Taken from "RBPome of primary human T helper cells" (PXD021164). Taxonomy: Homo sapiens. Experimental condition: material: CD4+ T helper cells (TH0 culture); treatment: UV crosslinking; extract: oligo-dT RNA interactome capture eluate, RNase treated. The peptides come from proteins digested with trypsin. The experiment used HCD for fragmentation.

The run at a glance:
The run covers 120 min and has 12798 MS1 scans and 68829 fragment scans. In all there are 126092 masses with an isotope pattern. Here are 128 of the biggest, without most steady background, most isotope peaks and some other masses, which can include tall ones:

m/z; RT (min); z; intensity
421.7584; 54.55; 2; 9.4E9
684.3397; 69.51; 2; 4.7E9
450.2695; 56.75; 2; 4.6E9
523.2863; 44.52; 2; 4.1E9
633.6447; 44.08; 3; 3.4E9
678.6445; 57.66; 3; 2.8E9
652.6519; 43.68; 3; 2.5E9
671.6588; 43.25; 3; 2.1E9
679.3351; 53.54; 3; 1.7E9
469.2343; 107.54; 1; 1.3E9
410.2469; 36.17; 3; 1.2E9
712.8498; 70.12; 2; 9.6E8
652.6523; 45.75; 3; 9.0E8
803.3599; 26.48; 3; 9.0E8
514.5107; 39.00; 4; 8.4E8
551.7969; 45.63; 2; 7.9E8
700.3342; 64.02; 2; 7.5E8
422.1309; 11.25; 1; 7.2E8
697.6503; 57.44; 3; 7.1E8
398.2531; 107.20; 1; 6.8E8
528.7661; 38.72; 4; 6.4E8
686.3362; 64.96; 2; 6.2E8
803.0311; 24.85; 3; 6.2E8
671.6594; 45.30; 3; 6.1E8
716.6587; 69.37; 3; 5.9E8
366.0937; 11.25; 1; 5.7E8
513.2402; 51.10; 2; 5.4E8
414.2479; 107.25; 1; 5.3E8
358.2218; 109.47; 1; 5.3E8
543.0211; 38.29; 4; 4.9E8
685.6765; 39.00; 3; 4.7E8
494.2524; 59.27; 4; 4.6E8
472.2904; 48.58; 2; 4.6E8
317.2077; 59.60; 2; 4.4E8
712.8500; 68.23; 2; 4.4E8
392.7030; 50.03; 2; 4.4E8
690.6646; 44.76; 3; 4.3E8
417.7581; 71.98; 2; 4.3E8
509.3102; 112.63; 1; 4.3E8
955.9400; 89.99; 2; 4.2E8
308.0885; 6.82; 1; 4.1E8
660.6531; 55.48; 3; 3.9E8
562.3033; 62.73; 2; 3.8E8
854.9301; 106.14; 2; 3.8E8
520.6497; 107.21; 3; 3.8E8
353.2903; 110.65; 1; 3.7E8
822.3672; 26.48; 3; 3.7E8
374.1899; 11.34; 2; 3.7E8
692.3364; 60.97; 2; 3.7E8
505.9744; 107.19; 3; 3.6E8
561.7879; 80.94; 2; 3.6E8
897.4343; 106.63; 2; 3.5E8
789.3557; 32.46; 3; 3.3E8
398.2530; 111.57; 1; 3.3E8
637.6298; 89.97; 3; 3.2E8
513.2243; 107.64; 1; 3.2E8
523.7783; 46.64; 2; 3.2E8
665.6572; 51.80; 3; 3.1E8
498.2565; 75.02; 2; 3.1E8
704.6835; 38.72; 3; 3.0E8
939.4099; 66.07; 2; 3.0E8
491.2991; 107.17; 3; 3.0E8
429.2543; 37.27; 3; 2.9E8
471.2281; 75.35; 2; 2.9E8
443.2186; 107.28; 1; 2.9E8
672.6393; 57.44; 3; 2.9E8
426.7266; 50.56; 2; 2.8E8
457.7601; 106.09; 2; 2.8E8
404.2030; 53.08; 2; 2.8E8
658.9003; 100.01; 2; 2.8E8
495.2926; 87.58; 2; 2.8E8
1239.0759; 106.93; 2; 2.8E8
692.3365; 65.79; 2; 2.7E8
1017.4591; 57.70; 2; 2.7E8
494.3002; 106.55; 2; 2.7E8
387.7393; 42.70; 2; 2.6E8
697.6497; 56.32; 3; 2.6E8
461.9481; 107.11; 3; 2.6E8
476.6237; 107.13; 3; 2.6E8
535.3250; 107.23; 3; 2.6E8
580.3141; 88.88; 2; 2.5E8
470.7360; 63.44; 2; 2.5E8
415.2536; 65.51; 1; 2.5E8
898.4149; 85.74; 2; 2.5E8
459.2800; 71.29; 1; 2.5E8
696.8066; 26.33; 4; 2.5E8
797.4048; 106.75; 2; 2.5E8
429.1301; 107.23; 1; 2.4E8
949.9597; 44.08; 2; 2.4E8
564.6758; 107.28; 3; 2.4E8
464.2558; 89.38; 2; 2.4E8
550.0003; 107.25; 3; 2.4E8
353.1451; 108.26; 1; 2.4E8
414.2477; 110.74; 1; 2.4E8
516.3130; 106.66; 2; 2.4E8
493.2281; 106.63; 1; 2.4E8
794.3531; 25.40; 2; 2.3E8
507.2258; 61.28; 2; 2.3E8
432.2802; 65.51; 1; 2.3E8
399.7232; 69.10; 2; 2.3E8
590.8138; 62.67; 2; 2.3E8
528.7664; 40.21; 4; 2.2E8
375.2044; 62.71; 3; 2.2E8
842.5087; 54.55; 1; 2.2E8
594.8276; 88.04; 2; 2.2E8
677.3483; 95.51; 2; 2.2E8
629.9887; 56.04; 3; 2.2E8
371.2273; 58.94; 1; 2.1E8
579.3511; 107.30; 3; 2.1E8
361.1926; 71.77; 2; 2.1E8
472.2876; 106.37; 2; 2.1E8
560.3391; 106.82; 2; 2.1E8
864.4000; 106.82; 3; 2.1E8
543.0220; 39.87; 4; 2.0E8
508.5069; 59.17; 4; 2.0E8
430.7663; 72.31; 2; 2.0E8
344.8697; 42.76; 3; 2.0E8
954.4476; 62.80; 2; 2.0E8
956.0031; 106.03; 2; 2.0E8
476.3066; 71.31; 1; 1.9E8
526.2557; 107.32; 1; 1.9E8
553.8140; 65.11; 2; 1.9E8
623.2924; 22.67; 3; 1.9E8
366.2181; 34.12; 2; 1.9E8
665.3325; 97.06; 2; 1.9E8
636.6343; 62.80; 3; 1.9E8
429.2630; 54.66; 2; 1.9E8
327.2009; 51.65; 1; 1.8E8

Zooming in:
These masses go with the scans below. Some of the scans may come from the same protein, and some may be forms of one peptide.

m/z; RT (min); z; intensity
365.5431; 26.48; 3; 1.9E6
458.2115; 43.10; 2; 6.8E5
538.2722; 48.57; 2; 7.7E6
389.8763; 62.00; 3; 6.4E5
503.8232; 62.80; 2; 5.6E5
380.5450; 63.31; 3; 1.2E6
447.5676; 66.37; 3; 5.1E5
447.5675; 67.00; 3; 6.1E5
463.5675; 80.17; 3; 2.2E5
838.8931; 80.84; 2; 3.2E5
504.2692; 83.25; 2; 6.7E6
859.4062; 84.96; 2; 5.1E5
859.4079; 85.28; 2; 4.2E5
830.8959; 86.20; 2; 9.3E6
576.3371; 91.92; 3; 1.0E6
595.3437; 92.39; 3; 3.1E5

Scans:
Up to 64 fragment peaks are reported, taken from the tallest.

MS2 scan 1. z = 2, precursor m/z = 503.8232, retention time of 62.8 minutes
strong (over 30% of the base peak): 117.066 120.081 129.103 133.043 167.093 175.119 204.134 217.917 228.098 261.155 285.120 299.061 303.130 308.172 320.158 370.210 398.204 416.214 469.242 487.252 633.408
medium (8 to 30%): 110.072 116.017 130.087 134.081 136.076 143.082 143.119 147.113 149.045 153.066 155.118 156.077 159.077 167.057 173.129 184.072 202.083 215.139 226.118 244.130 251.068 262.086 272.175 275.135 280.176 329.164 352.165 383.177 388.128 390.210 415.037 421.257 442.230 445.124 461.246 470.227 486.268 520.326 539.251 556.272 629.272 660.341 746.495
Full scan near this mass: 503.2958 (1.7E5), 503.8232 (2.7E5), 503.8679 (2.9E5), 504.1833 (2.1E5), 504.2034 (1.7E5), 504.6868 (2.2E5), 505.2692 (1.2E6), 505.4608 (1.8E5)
Likeliest peptide: H(+57.02)LIVLINK
Certainty: 70%
Also possible: n/a
From: Eukaryotic peptide chain release factor GTP-binding subunit ERF3A (GSPT1, P15170) (or a close relative), if the peptide is right
Peak identities: {"H immonium": 110.072, "y1-H2O": 129.103, "y1-NH3": 130.087, "y1": 147.113, "a1": 167.093, "y2-NH3": 244.130, "y2": 261.155, "a2": 280.176, "b2": 308.172, "b3": 421.257, "b4": 520.326, "b5": 633.408, "b6": 746.495}

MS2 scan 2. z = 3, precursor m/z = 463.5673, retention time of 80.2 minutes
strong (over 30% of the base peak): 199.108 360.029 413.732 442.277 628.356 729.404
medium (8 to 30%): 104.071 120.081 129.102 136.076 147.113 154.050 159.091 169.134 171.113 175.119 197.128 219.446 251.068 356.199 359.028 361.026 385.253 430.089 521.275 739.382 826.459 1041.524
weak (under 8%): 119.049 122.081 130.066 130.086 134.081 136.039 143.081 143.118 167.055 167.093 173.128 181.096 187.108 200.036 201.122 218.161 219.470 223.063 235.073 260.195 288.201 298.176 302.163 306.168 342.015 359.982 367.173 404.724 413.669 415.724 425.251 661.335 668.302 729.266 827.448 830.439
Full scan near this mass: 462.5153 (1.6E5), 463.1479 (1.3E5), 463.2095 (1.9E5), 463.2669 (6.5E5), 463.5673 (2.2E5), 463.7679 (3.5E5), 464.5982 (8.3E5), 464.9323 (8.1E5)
Likeliest peptide: ISM(+15.99)PDFDLH(+57.02)LK
Certainty: 25%
Also possible: ISM(+15.99)PDFD(+57.02)LHLK (5%); ISM(+15.99)PD(+57.02)FDLHLK (5%)
The fragments leave the site open.
From: Neuroblast differentiation-associated protein AHNAK (AHNAK, Q09666), if the peptide is right
Peak identities under the best match: {"F immonium": 120.081, "y1-H2O": 129.102, "y1-NH3": 130.086, "y1": 147.113, "a2": 173.128, "b2": 201.122, "y2": 260.195, "y8++": 521.275, "y8": 1041.524}

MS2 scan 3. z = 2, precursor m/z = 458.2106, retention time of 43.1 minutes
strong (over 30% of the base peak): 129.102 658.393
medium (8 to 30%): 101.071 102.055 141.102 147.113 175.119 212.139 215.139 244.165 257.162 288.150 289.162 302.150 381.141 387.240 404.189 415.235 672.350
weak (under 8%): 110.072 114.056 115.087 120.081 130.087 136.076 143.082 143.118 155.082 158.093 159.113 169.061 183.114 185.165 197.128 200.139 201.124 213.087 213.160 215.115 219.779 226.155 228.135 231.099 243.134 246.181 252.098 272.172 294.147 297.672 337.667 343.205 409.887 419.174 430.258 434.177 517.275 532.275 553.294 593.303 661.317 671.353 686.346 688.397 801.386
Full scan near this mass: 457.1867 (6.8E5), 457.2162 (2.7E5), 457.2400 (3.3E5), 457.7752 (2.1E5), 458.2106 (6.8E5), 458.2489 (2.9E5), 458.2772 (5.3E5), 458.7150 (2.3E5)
Likeliest peptide: (-17.03)-QSAELDNR
Certainty: 90%
Also possible: n/a
From: Isoform 3 of Protein RUFY3 (RUFY3, Q7L099-3) (or a close relative)
Peak identities: {"Q immonium": 101.071, "E immonium": 102.055, "y1-NH3": 158.093, "y1": 175.119, "b3-H2O": 252.098, "y2": 289.162, "b4-H2O": 381.141, "y3": 404.189, "y4": 517.275}

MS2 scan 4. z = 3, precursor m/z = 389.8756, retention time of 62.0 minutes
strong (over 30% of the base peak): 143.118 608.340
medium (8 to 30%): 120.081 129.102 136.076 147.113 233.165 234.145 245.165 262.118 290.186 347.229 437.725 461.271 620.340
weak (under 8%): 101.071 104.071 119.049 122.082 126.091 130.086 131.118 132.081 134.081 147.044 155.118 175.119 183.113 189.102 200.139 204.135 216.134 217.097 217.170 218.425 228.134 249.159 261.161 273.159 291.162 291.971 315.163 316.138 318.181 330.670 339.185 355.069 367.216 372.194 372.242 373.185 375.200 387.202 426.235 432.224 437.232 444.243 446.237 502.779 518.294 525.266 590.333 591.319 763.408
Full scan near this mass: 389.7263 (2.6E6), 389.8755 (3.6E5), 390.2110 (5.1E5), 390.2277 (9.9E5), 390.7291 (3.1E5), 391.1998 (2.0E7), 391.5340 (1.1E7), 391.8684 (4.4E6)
Likeliest peptide: YIQELW(+31.99)RK
Certainty: 35%
Also possible: n/a
From: Large ribosomal subunit protein eL15 (RPL15, P61313), if the peptide is right
Peak identities: {"Q immonium": 101.071, "y1-H2O": 129.102, "y1-NH3": 130.086, "Y immonium": 136.076, "y1": 147.113, "a2": 249.159, "b3-H2O": 387.202, "y6-H2O++": 437.232, "y6-NH3++": 437.725, "y6++": 446.237, "y7++": 502.779, "y5": 763.408}

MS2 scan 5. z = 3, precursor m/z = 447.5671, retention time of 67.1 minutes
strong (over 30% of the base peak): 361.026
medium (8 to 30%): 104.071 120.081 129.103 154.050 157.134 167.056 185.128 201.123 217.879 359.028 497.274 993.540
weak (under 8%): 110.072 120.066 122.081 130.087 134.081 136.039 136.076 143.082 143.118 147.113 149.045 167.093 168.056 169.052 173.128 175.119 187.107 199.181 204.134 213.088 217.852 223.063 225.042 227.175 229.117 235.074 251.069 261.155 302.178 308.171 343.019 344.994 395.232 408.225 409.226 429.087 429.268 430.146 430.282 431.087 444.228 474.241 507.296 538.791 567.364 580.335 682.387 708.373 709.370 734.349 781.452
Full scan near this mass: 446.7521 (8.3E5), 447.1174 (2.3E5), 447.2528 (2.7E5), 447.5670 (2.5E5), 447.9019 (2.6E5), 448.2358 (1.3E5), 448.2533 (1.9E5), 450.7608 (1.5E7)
Likeliest peptide: ISM(+15.99)PDVDLH(+57.02)LK
Certainty: 35%
Also possible: n/a
From: Neuroblast differentiation-associated protein AHNAK (AHNAK, Q09666), if the peptide is right
Peak identities: {"H immonium": 110.072, "y1-H2O": 129.103, "y1-NH3": 130.087, "y1": 147.113, "a2": 173.128, "b2": 201.123, "y8++": 497.274, "y4": 567.364, "y5": 682.387, "y6": 781.452, "y8": 993.540}

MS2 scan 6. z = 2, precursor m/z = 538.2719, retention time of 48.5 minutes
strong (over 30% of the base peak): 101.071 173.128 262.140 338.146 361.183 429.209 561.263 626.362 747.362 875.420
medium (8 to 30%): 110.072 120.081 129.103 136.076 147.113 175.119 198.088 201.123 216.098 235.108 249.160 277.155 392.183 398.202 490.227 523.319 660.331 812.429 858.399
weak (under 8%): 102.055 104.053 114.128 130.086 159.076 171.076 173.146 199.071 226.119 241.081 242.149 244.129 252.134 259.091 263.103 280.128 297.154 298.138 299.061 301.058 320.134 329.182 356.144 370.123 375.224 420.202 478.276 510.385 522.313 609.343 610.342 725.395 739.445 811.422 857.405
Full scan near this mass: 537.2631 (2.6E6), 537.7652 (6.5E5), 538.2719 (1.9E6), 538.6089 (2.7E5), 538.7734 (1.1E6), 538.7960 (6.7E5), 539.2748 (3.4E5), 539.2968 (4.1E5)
Likeliest peptide: SLQSVAEE(+57.02)R
Certainty: 70%
Also possible: n/a
From: Large ribosomal subunit protein eL15 (RPL15, P61313), if the peptide is right
Peak identities: {"Q immonium": 101.071, "E immonium": 102.055, "a2": 173.128, "y1": 175.119, "int QS-H2O": 198.088, "b2": 201.123, "int QS": 216.098, "int LQ": 242.149, "b3": 329.182, "y2": 361.183, "b4-H2O": 398.202, "y7-H2O++": 429.209, "y3": 490.227, "y4": 561.263, "y5": 660.331, "y6": 747.362, "y7-H2O": 857.405, "y7-NH3": 858.399, "y7": 875.420}

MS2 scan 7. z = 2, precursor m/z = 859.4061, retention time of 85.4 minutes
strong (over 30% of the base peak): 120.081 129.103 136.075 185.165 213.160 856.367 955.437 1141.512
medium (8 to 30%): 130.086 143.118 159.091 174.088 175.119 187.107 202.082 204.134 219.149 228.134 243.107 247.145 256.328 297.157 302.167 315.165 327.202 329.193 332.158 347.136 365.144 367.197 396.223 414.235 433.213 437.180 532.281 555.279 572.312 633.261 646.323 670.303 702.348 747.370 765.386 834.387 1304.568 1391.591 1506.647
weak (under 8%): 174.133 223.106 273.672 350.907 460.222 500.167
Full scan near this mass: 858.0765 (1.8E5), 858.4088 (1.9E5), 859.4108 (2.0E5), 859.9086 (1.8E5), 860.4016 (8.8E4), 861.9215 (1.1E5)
Likeliest peptide: no peptide assigned

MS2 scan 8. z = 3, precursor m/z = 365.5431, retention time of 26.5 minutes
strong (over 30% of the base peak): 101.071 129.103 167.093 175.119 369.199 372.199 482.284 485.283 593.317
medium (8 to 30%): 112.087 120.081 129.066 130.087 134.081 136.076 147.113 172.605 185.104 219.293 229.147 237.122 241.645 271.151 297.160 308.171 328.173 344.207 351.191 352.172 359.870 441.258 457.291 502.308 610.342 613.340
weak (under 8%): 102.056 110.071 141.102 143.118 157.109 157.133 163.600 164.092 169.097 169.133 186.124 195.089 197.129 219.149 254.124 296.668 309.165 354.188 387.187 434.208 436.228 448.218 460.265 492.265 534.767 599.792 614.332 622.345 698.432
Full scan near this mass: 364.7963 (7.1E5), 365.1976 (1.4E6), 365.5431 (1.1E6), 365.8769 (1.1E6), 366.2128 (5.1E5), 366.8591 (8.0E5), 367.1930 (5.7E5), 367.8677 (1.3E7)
Likeliest peptide: RNTLQLH(+57.02)R
Certainty: 90%
Also possible: n/a
From: Large ribosomal subunit protein eL15 (RPL15, P61313)
Peak identities: {"Q immonium": 101.071, "H immonium": 110.071, "R-NH3 immonium": 112.087, "y1-H2O": 157.109, "y1": 175.119, "y2++": 185.104, "y3++": 241.645, "b2-NH3": 254.124, "b2": 271.151, "y4-NH3++": 297.160, "int LH(+57.02)": 308.171, "a3": 344.207, "y2-H2O": 351.191, "y2-NH3": 352.172, "b3-H2O": 354.188, "prec-NH3+++": 359.870, "y2": 369.199, "b3": 372.199, "int QLH(+57.02)": 436.228, "a4": 457.291, "y3": 482.284, "b4": 485.283, "y4-NH3": 593.317, "y4": 610.342, "b5": 613.340}

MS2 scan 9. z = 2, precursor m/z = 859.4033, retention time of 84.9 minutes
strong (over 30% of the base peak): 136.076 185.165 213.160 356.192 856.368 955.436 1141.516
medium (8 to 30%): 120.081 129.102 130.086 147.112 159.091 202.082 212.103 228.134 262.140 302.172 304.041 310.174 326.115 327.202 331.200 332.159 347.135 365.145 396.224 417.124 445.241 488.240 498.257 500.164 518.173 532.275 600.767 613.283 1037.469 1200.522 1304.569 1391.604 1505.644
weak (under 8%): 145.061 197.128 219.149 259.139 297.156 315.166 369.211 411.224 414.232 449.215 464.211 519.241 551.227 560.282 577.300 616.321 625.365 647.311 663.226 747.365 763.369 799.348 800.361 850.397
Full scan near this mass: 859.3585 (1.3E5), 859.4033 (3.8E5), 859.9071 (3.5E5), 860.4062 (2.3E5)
Likeliest peptide: VLNSYWVGE(+57.02)DSTYK
Certainty: 90%
Also possible: n/a
From: Large ribosomal subunit protein eL15 (RPL15, P61313)
Peak identities: {"y1-H2O": 129.102, "y1-NH3": 130.086, "Y immonium": 136.076, "y1": 147.112, "W immonium": 159.091, "a2": 185.165, "int NS": 202.082, "b2": 213.160, "int LN": 228.134, "int LNS-H2O": 297.156, "y2": 310.174, "int LNS": 315.166, "b3": 327.202, "int NSY-H2O": 347.135, "int NSY": 365.145, "b4-H2O": 396.224, "y3": 411.224, "b4": 414.232, "int YWV": 449.215, "y4": 498.257, "int NSYW": 551.227, "b5": 577.300, "y5": 613.283, "b6": 763.369, "y6": 799.348, "prec-H2O++": 850.397, "y7": 856.368, "y8": 955.436, "y9": 1141.516, "y10": 1304.569, "y11": 1391.604, "y12": 1505.644}

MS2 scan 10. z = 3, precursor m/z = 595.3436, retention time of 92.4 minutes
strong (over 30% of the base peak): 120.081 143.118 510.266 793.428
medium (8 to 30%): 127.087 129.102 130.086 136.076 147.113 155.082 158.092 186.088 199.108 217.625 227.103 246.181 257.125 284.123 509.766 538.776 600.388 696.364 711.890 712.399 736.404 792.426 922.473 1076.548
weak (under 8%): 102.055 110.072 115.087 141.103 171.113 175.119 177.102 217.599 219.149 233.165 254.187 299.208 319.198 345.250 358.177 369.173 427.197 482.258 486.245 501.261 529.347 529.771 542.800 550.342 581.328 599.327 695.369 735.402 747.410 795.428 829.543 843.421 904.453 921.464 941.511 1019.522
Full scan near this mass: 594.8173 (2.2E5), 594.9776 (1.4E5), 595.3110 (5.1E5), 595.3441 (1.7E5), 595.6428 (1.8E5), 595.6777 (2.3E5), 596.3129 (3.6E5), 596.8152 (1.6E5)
Likeliest peptide: (+57.02)-IKPSQNTETLELLLK
Certainty: 35%
Also possible: n/a
From: Poly(A) RNA polymerase, mitochondrial (MTPAP, Q9NVV4), if the peptide is right
Peak identities: {"E immonium": 102.055, "y1-H2O": 129.102, "y1-NH3": 130.086, "b2-H2O++": 141.103, "a1": 143.118, "y1": 147.113, "b1": 171.113, "b2": 299.208, "y7": 829.543}

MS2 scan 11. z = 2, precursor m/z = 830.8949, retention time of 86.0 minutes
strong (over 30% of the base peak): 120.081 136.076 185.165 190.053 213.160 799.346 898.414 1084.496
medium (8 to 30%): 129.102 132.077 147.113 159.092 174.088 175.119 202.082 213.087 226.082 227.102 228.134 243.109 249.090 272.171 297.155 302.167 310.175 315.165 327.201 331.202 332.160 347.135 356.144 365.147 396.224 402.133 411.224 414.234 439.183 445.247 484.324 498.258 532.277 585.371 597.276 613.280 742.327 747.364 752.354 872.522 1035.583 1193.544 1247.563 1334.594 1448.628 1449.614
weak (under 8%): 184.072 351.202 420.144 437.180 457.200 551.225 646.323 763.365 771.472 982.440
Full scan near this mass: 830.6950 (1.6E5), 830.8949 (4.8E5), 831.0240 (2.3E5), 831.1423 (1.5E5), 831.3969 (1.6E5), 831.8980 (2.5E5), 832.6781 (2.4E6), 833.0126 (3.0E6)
Compared with scan 9, the neutral mass is about 57.02 Da lighter. The peaks in common include that scan's b2, b3, b4, y1, y2, y3, y4 and y5. Shifted by that mass: scan 9's y6 to 742.327, y7 to 799.346, y8 to 898.414, y9 to 1084.496, y10 to 1247.563.
Likeliest peptide: VLNSYWVGEDSTYK
Certainty: 99%
Also possible: n/a
From: Large ribosomal subunit protein eL15 (RPL15, P61313)
Peak identities: {"y1-H2O": 129.102, "Y immonium": 136.076, "y1": 147.113, "W immonium": 159.092, "int NS-CO": 174.088, "int NS-H2O": 184.072, "a2": 185.165, "int NS": 202.082, "b2": 213.160, "int LN": 228.134, "int LNS-H2O": 297.155, "y2": 310.175, "int LNS": 315.165, "b3": 327.201, "int NSY-H2O": 347.135, "int NSY": 365.147, "b4-H2O": 396.224, "y3": 411.224, "b4": 414.234, "int SYW": 437.180, "y4": 498.258, "int NSYW": 551.225, "y5": 613.280, "y6": 742.327, "y7": 799.346, "y8": 898.414, "y9": 1084.496, "y10": 1247.563, "y11": 1334.594, "y12": 1448.628}

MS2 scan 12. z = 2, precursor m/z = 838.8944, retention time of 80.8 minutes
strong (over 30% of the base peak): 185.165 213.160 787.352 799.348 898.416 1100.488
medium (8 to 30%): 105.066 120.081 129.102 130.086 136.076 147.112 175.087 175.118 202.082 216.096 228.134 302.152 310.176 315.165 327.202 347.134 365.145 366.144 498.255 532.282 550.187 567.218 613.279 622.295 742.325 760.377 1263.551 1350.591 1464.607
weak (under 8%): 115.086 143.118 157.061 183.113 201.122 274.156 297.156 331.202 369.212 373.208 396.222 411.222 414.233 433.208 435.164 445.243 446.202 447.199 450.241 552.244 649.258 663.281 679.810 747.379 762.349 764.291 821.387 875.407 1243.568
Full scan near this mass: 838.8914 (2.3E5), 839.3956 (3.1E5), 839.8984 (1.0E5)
Against scan 11, the neutral mass is about 16.00 Da heavier. Recurring here: that scan's y1, y2, y3, y4, y5, y6, y7 and y8. Shifted by that mass: that scan's y9 to 1100.488, y10 to 1263.551, y11 to 1350.591.
Likeliest peptide: VLNSYW(+15.99)VGEDSTYK
Certainty: 90%
Also possible: n/a
From: Large ribosomal subunit protein eL15 (RPL15, P61313)
Peak identities: {"y1-H2O": 129.102, "y1-NH3": 130.086, "Y immonium": 136.076, "y1": 147.112, "a2": 185.165, "int NS": 202.082, "b2": 213.160, "int LN": 228.134, "int W(+15.99)V-CO": 274.156, "int LNS-H2O": 297.156, "int W(+15.99)V": 302.152, "y2": 310.176, "int LNS": 315.165, "b3": 327.202, "int NSY-H2O": 347.134, "int NSY": 365.145, "int YW(+15.99)": 366.144, "b4-H2O": 396.222, "y3": 411.222, "b4": 414.233, "y4": 498.255, "int SYW(+15.99)V": 552.244, "int NSYW(+15.99)": 567.218, "y5": 613.279, "y6": 742.325, "b6-NH3": 762.349, "y7": 799.348, "y8": 898.416, "y9": 1100.488, "y10": 1263.551, "y11": 1350.591}

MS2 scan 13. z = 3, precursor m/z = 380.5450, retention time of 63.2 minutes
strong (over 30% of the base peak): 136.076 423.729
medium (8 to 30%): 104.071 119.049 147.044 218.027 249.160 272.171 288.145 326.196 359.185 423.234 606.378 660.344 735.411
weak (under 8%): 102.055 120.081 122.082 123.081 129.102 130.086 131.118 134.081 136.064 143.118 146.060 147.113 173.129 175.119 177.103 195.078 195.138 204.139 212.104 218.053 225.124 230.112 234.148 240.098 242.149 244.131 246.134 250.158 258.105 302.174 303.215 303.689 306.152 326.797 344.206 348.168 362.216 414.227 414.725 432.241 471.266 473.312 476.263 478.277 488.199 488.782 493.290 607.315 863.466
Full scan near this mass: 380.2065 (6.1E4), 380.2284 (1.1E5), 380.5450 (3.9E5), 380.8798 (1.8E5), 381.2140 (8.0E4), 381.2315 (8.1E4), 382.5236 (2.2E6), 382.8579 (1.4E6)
Likeliest peptide: YIQELW(+3.99)RK
Certainty: 90%
Also possible: n/a
From: Large ribosomal subunit protein eL15 (RPL15, P61313)
Peak identities: {"E immonium": 102.055, "y1-H2O": 129.102, "y1-NH3": 130.086, "Y immonium": 136.076, "y1": 147.113, "int IQ": 242.149, "a2": 249.160, "y2": 303.215, "y4++": 303.689, "y6-H2O++": 423.234, "y6-NH3++": 423.729, "y6++": 432.241, "y3-NH3": 476.263, "y7++": 488.782, "y3": 493.290, "y4": 606.378, "y5": 735.411, "y6": 863.466}

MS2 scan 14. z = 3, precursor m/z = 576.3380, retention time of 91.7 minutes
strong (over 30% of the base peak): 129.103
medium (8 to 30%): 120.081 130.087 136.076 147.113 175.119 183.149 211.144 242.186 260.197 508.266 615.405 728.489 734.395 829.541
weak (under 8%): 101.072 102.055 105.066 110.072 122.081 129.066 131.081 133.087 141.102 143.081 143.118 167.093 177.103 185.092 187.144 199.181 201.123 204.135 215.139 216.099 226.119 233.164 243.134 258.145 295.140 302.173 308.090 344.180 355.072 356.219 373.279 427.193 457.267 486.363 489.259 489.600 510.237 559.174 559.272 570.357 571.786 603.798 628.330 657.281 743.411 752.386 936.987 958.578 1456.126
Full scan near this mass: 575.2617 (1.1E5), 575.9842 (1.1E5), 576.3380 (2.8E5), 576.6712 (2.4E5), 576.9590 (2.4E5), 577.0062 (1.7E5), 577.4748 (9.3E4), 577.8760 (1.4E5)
Likeliest peptide: IKPSQNTETLELLLK
Certainty: 99%
Also possible: n/a
From: Poly(A) RNA polymerase, mitochondrial (MTPAP, Q9NVV4)
Peak identities: {"Q immonium": 101.072, "E immonium": 102.055, "y1-H2O": 129.103, "y1-NH3": 130.087, "y1": 147.113, "y3++": 187.144, "b2": 242.186, "y2": 260.197, "int ETL": 344.180, "int LEL": 356.219, "y3": 373.279, "int PSQN": 427.193, "int TLEL": 457.267, "y4": 486.363, "y5": 615.405, "int PSQNTE": 657.281, "y6": 728.489, "b13++": 734.395, "y13++": 743.411, "b7-NH3": 752.386, "y7": 829.541, "y8": 958.578}

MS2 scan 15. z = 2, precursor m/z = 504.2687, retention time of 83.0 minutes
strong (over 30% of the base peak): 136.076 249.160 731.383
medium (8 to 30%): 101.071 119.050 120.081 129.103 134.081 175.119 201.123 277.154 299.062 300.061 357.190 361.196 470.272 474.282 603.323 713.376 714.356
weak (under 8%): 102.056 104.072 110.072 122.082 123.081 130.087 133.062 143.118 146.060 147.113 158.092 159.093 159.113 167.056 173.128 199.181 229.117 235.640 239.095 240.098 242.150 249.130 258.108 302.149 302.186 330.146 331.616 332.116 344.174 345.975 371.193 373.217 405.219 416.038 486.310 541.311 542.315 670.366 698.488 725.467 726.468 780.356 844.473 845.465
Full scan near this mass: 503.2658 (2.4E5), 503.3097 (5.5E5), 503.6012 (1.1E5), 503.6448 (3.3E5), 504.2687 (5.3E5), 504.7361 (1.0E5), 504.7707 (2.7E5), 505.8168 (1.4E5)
Against scan 13, this peptide measures about 132.09 Da lighter. Moved by the same mass: scan 13's y3 to 361.196 (y2 here), y4 to 474.282 (y3 here), y5 to 603.323 (y4 here), y6 to 731.383 (y5 here).
Likeliest peptide: YIQELWR
Certainty: 99%
Also possible: n/a
From: Large ribosomal subunit protein eL15 (RPL15, P61313)
Peak identities: {"Q immonium": 101.071, "E immonium": 102.056, "Y immonium": 136.076, "y1-NH3": 158.092, "W immonium": 159.093, "y1": 175.119, "int QE-H2O": 240.098, "int IQ": 242.150, "a2": 249.160, "int QE": 258.108, "b2": 277.154, "y2-NH3": 344.174, "y5-H2O++": 357.190, "y2": 361.196, "int IQE": 371.193, "b3": 405.219, "y3": 474.282, "y4": 603.323, "y5-H2O": 713.376, "y5-NH3": 714.356, "y5": 731.383, "y6": 844.473}
Probable second peptide in the scan: RLATLLGLQAPPTR (3+), giving y3 373.217, y4 470.272, y5 541.311, b7 725.467

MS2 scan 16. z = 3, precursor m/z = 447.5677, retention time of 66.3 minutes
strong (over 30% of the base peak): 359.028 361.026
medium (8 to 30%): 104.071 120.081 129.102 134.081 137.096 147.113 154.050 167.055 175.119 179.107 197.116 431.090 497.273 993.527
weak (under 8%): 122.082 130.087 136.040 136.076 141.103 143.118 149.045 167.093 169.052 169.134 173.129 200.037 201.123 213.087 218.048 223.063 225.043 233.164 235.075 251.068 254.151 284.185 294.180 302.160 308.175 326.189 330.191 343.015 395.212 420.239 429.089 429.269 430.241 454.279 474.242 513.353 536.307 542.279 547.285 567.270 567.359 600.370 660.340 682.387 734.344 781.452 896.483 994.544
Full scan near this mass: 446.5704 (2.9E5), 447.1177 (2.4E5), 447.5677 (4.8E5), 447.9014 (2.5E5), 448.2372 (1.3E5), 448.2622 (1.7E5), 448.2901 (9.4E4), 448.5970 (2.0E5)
Likeliest peptide: ISM(+15.99)PDVDLH(+57.02)LK
Certainty: 40%
Also possible: n/a
From: Neuroblast differentiation-associated protein AHNAK (AHNAK, Q09666), if the peptide is right
Peak identities: {"y1-H2O": 129.102, "y1-NH3": 130.087, "y1": 147.113, "a2": 173.129, "b2": 201.123, "y4++": 284.185, "y3": 454.279, "y8++": 497.273, "y4": 567.359, "y5": 682.387, "y6": 781.452, "y7": 896.483, "y8": 993.527}

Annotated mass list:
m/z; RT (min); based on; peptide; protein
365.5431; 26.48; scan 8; RNTLQLH(+57.02)R; RPL15
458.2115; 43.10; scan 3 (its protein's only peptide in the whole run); (-17.03)-QSAELDNR; RUFY3 (or a close relative) (rests on one peptide)
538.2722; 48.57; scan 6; SLQSVAEE(+57.02)R (uncertain); RPL15, if the peptide is right
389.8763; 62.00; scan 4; YIQELW(+31.99)RK (only a guess); RPL15, if the peptide is right
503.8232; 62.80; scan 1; H(+57.02)LIVLINK (uncertain); GSPT1 (or a close relative), if the peptide is right
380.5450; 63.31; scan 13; YIQELW(+3.99)RK; RPL15
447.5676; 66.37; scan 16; ISM(+15.99)PDVDLH(+57.02)LK (only a guess); AHNAK, if the peptide is right
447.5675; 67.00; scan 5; ISM(+15.99)PDVDLH(+57.02)LK (only a guess); AHNAK, if the peptide is right
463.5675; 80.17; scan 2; ISM(+15.99)PDFDLH(+57.02)LK (only a guess); AHNAK, if the peptide is right
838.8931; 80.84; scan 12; VLNSYW(+15.99)VGEDSTYK; RPL15
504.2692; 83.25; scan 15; YIQELWR; RPL15
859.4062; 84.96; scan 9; VLNSYWVGE(+57.02)DSTYK; RPL15
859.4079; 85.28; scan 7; unknown; -
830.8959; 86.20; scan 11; VLNSYWVGEDSTYK; RPL15
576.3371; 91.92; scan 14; IKPSQNTETLELLLK; MTPAP
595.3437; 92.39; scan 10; (+57.02)-IKPSQNTETLELLLK (only a guess); MTPAP, if the peptide is right

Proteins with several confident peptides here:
- Scans 8, 9, 11, 12, 13 and 15: 4 peptides of Large ribosomal subunit protein eL15 (RPL15, P61313). These scans cover residues 6-13, 115-128 and 195-202 of its 204 residues. Scans 4 and 6 may belong here too.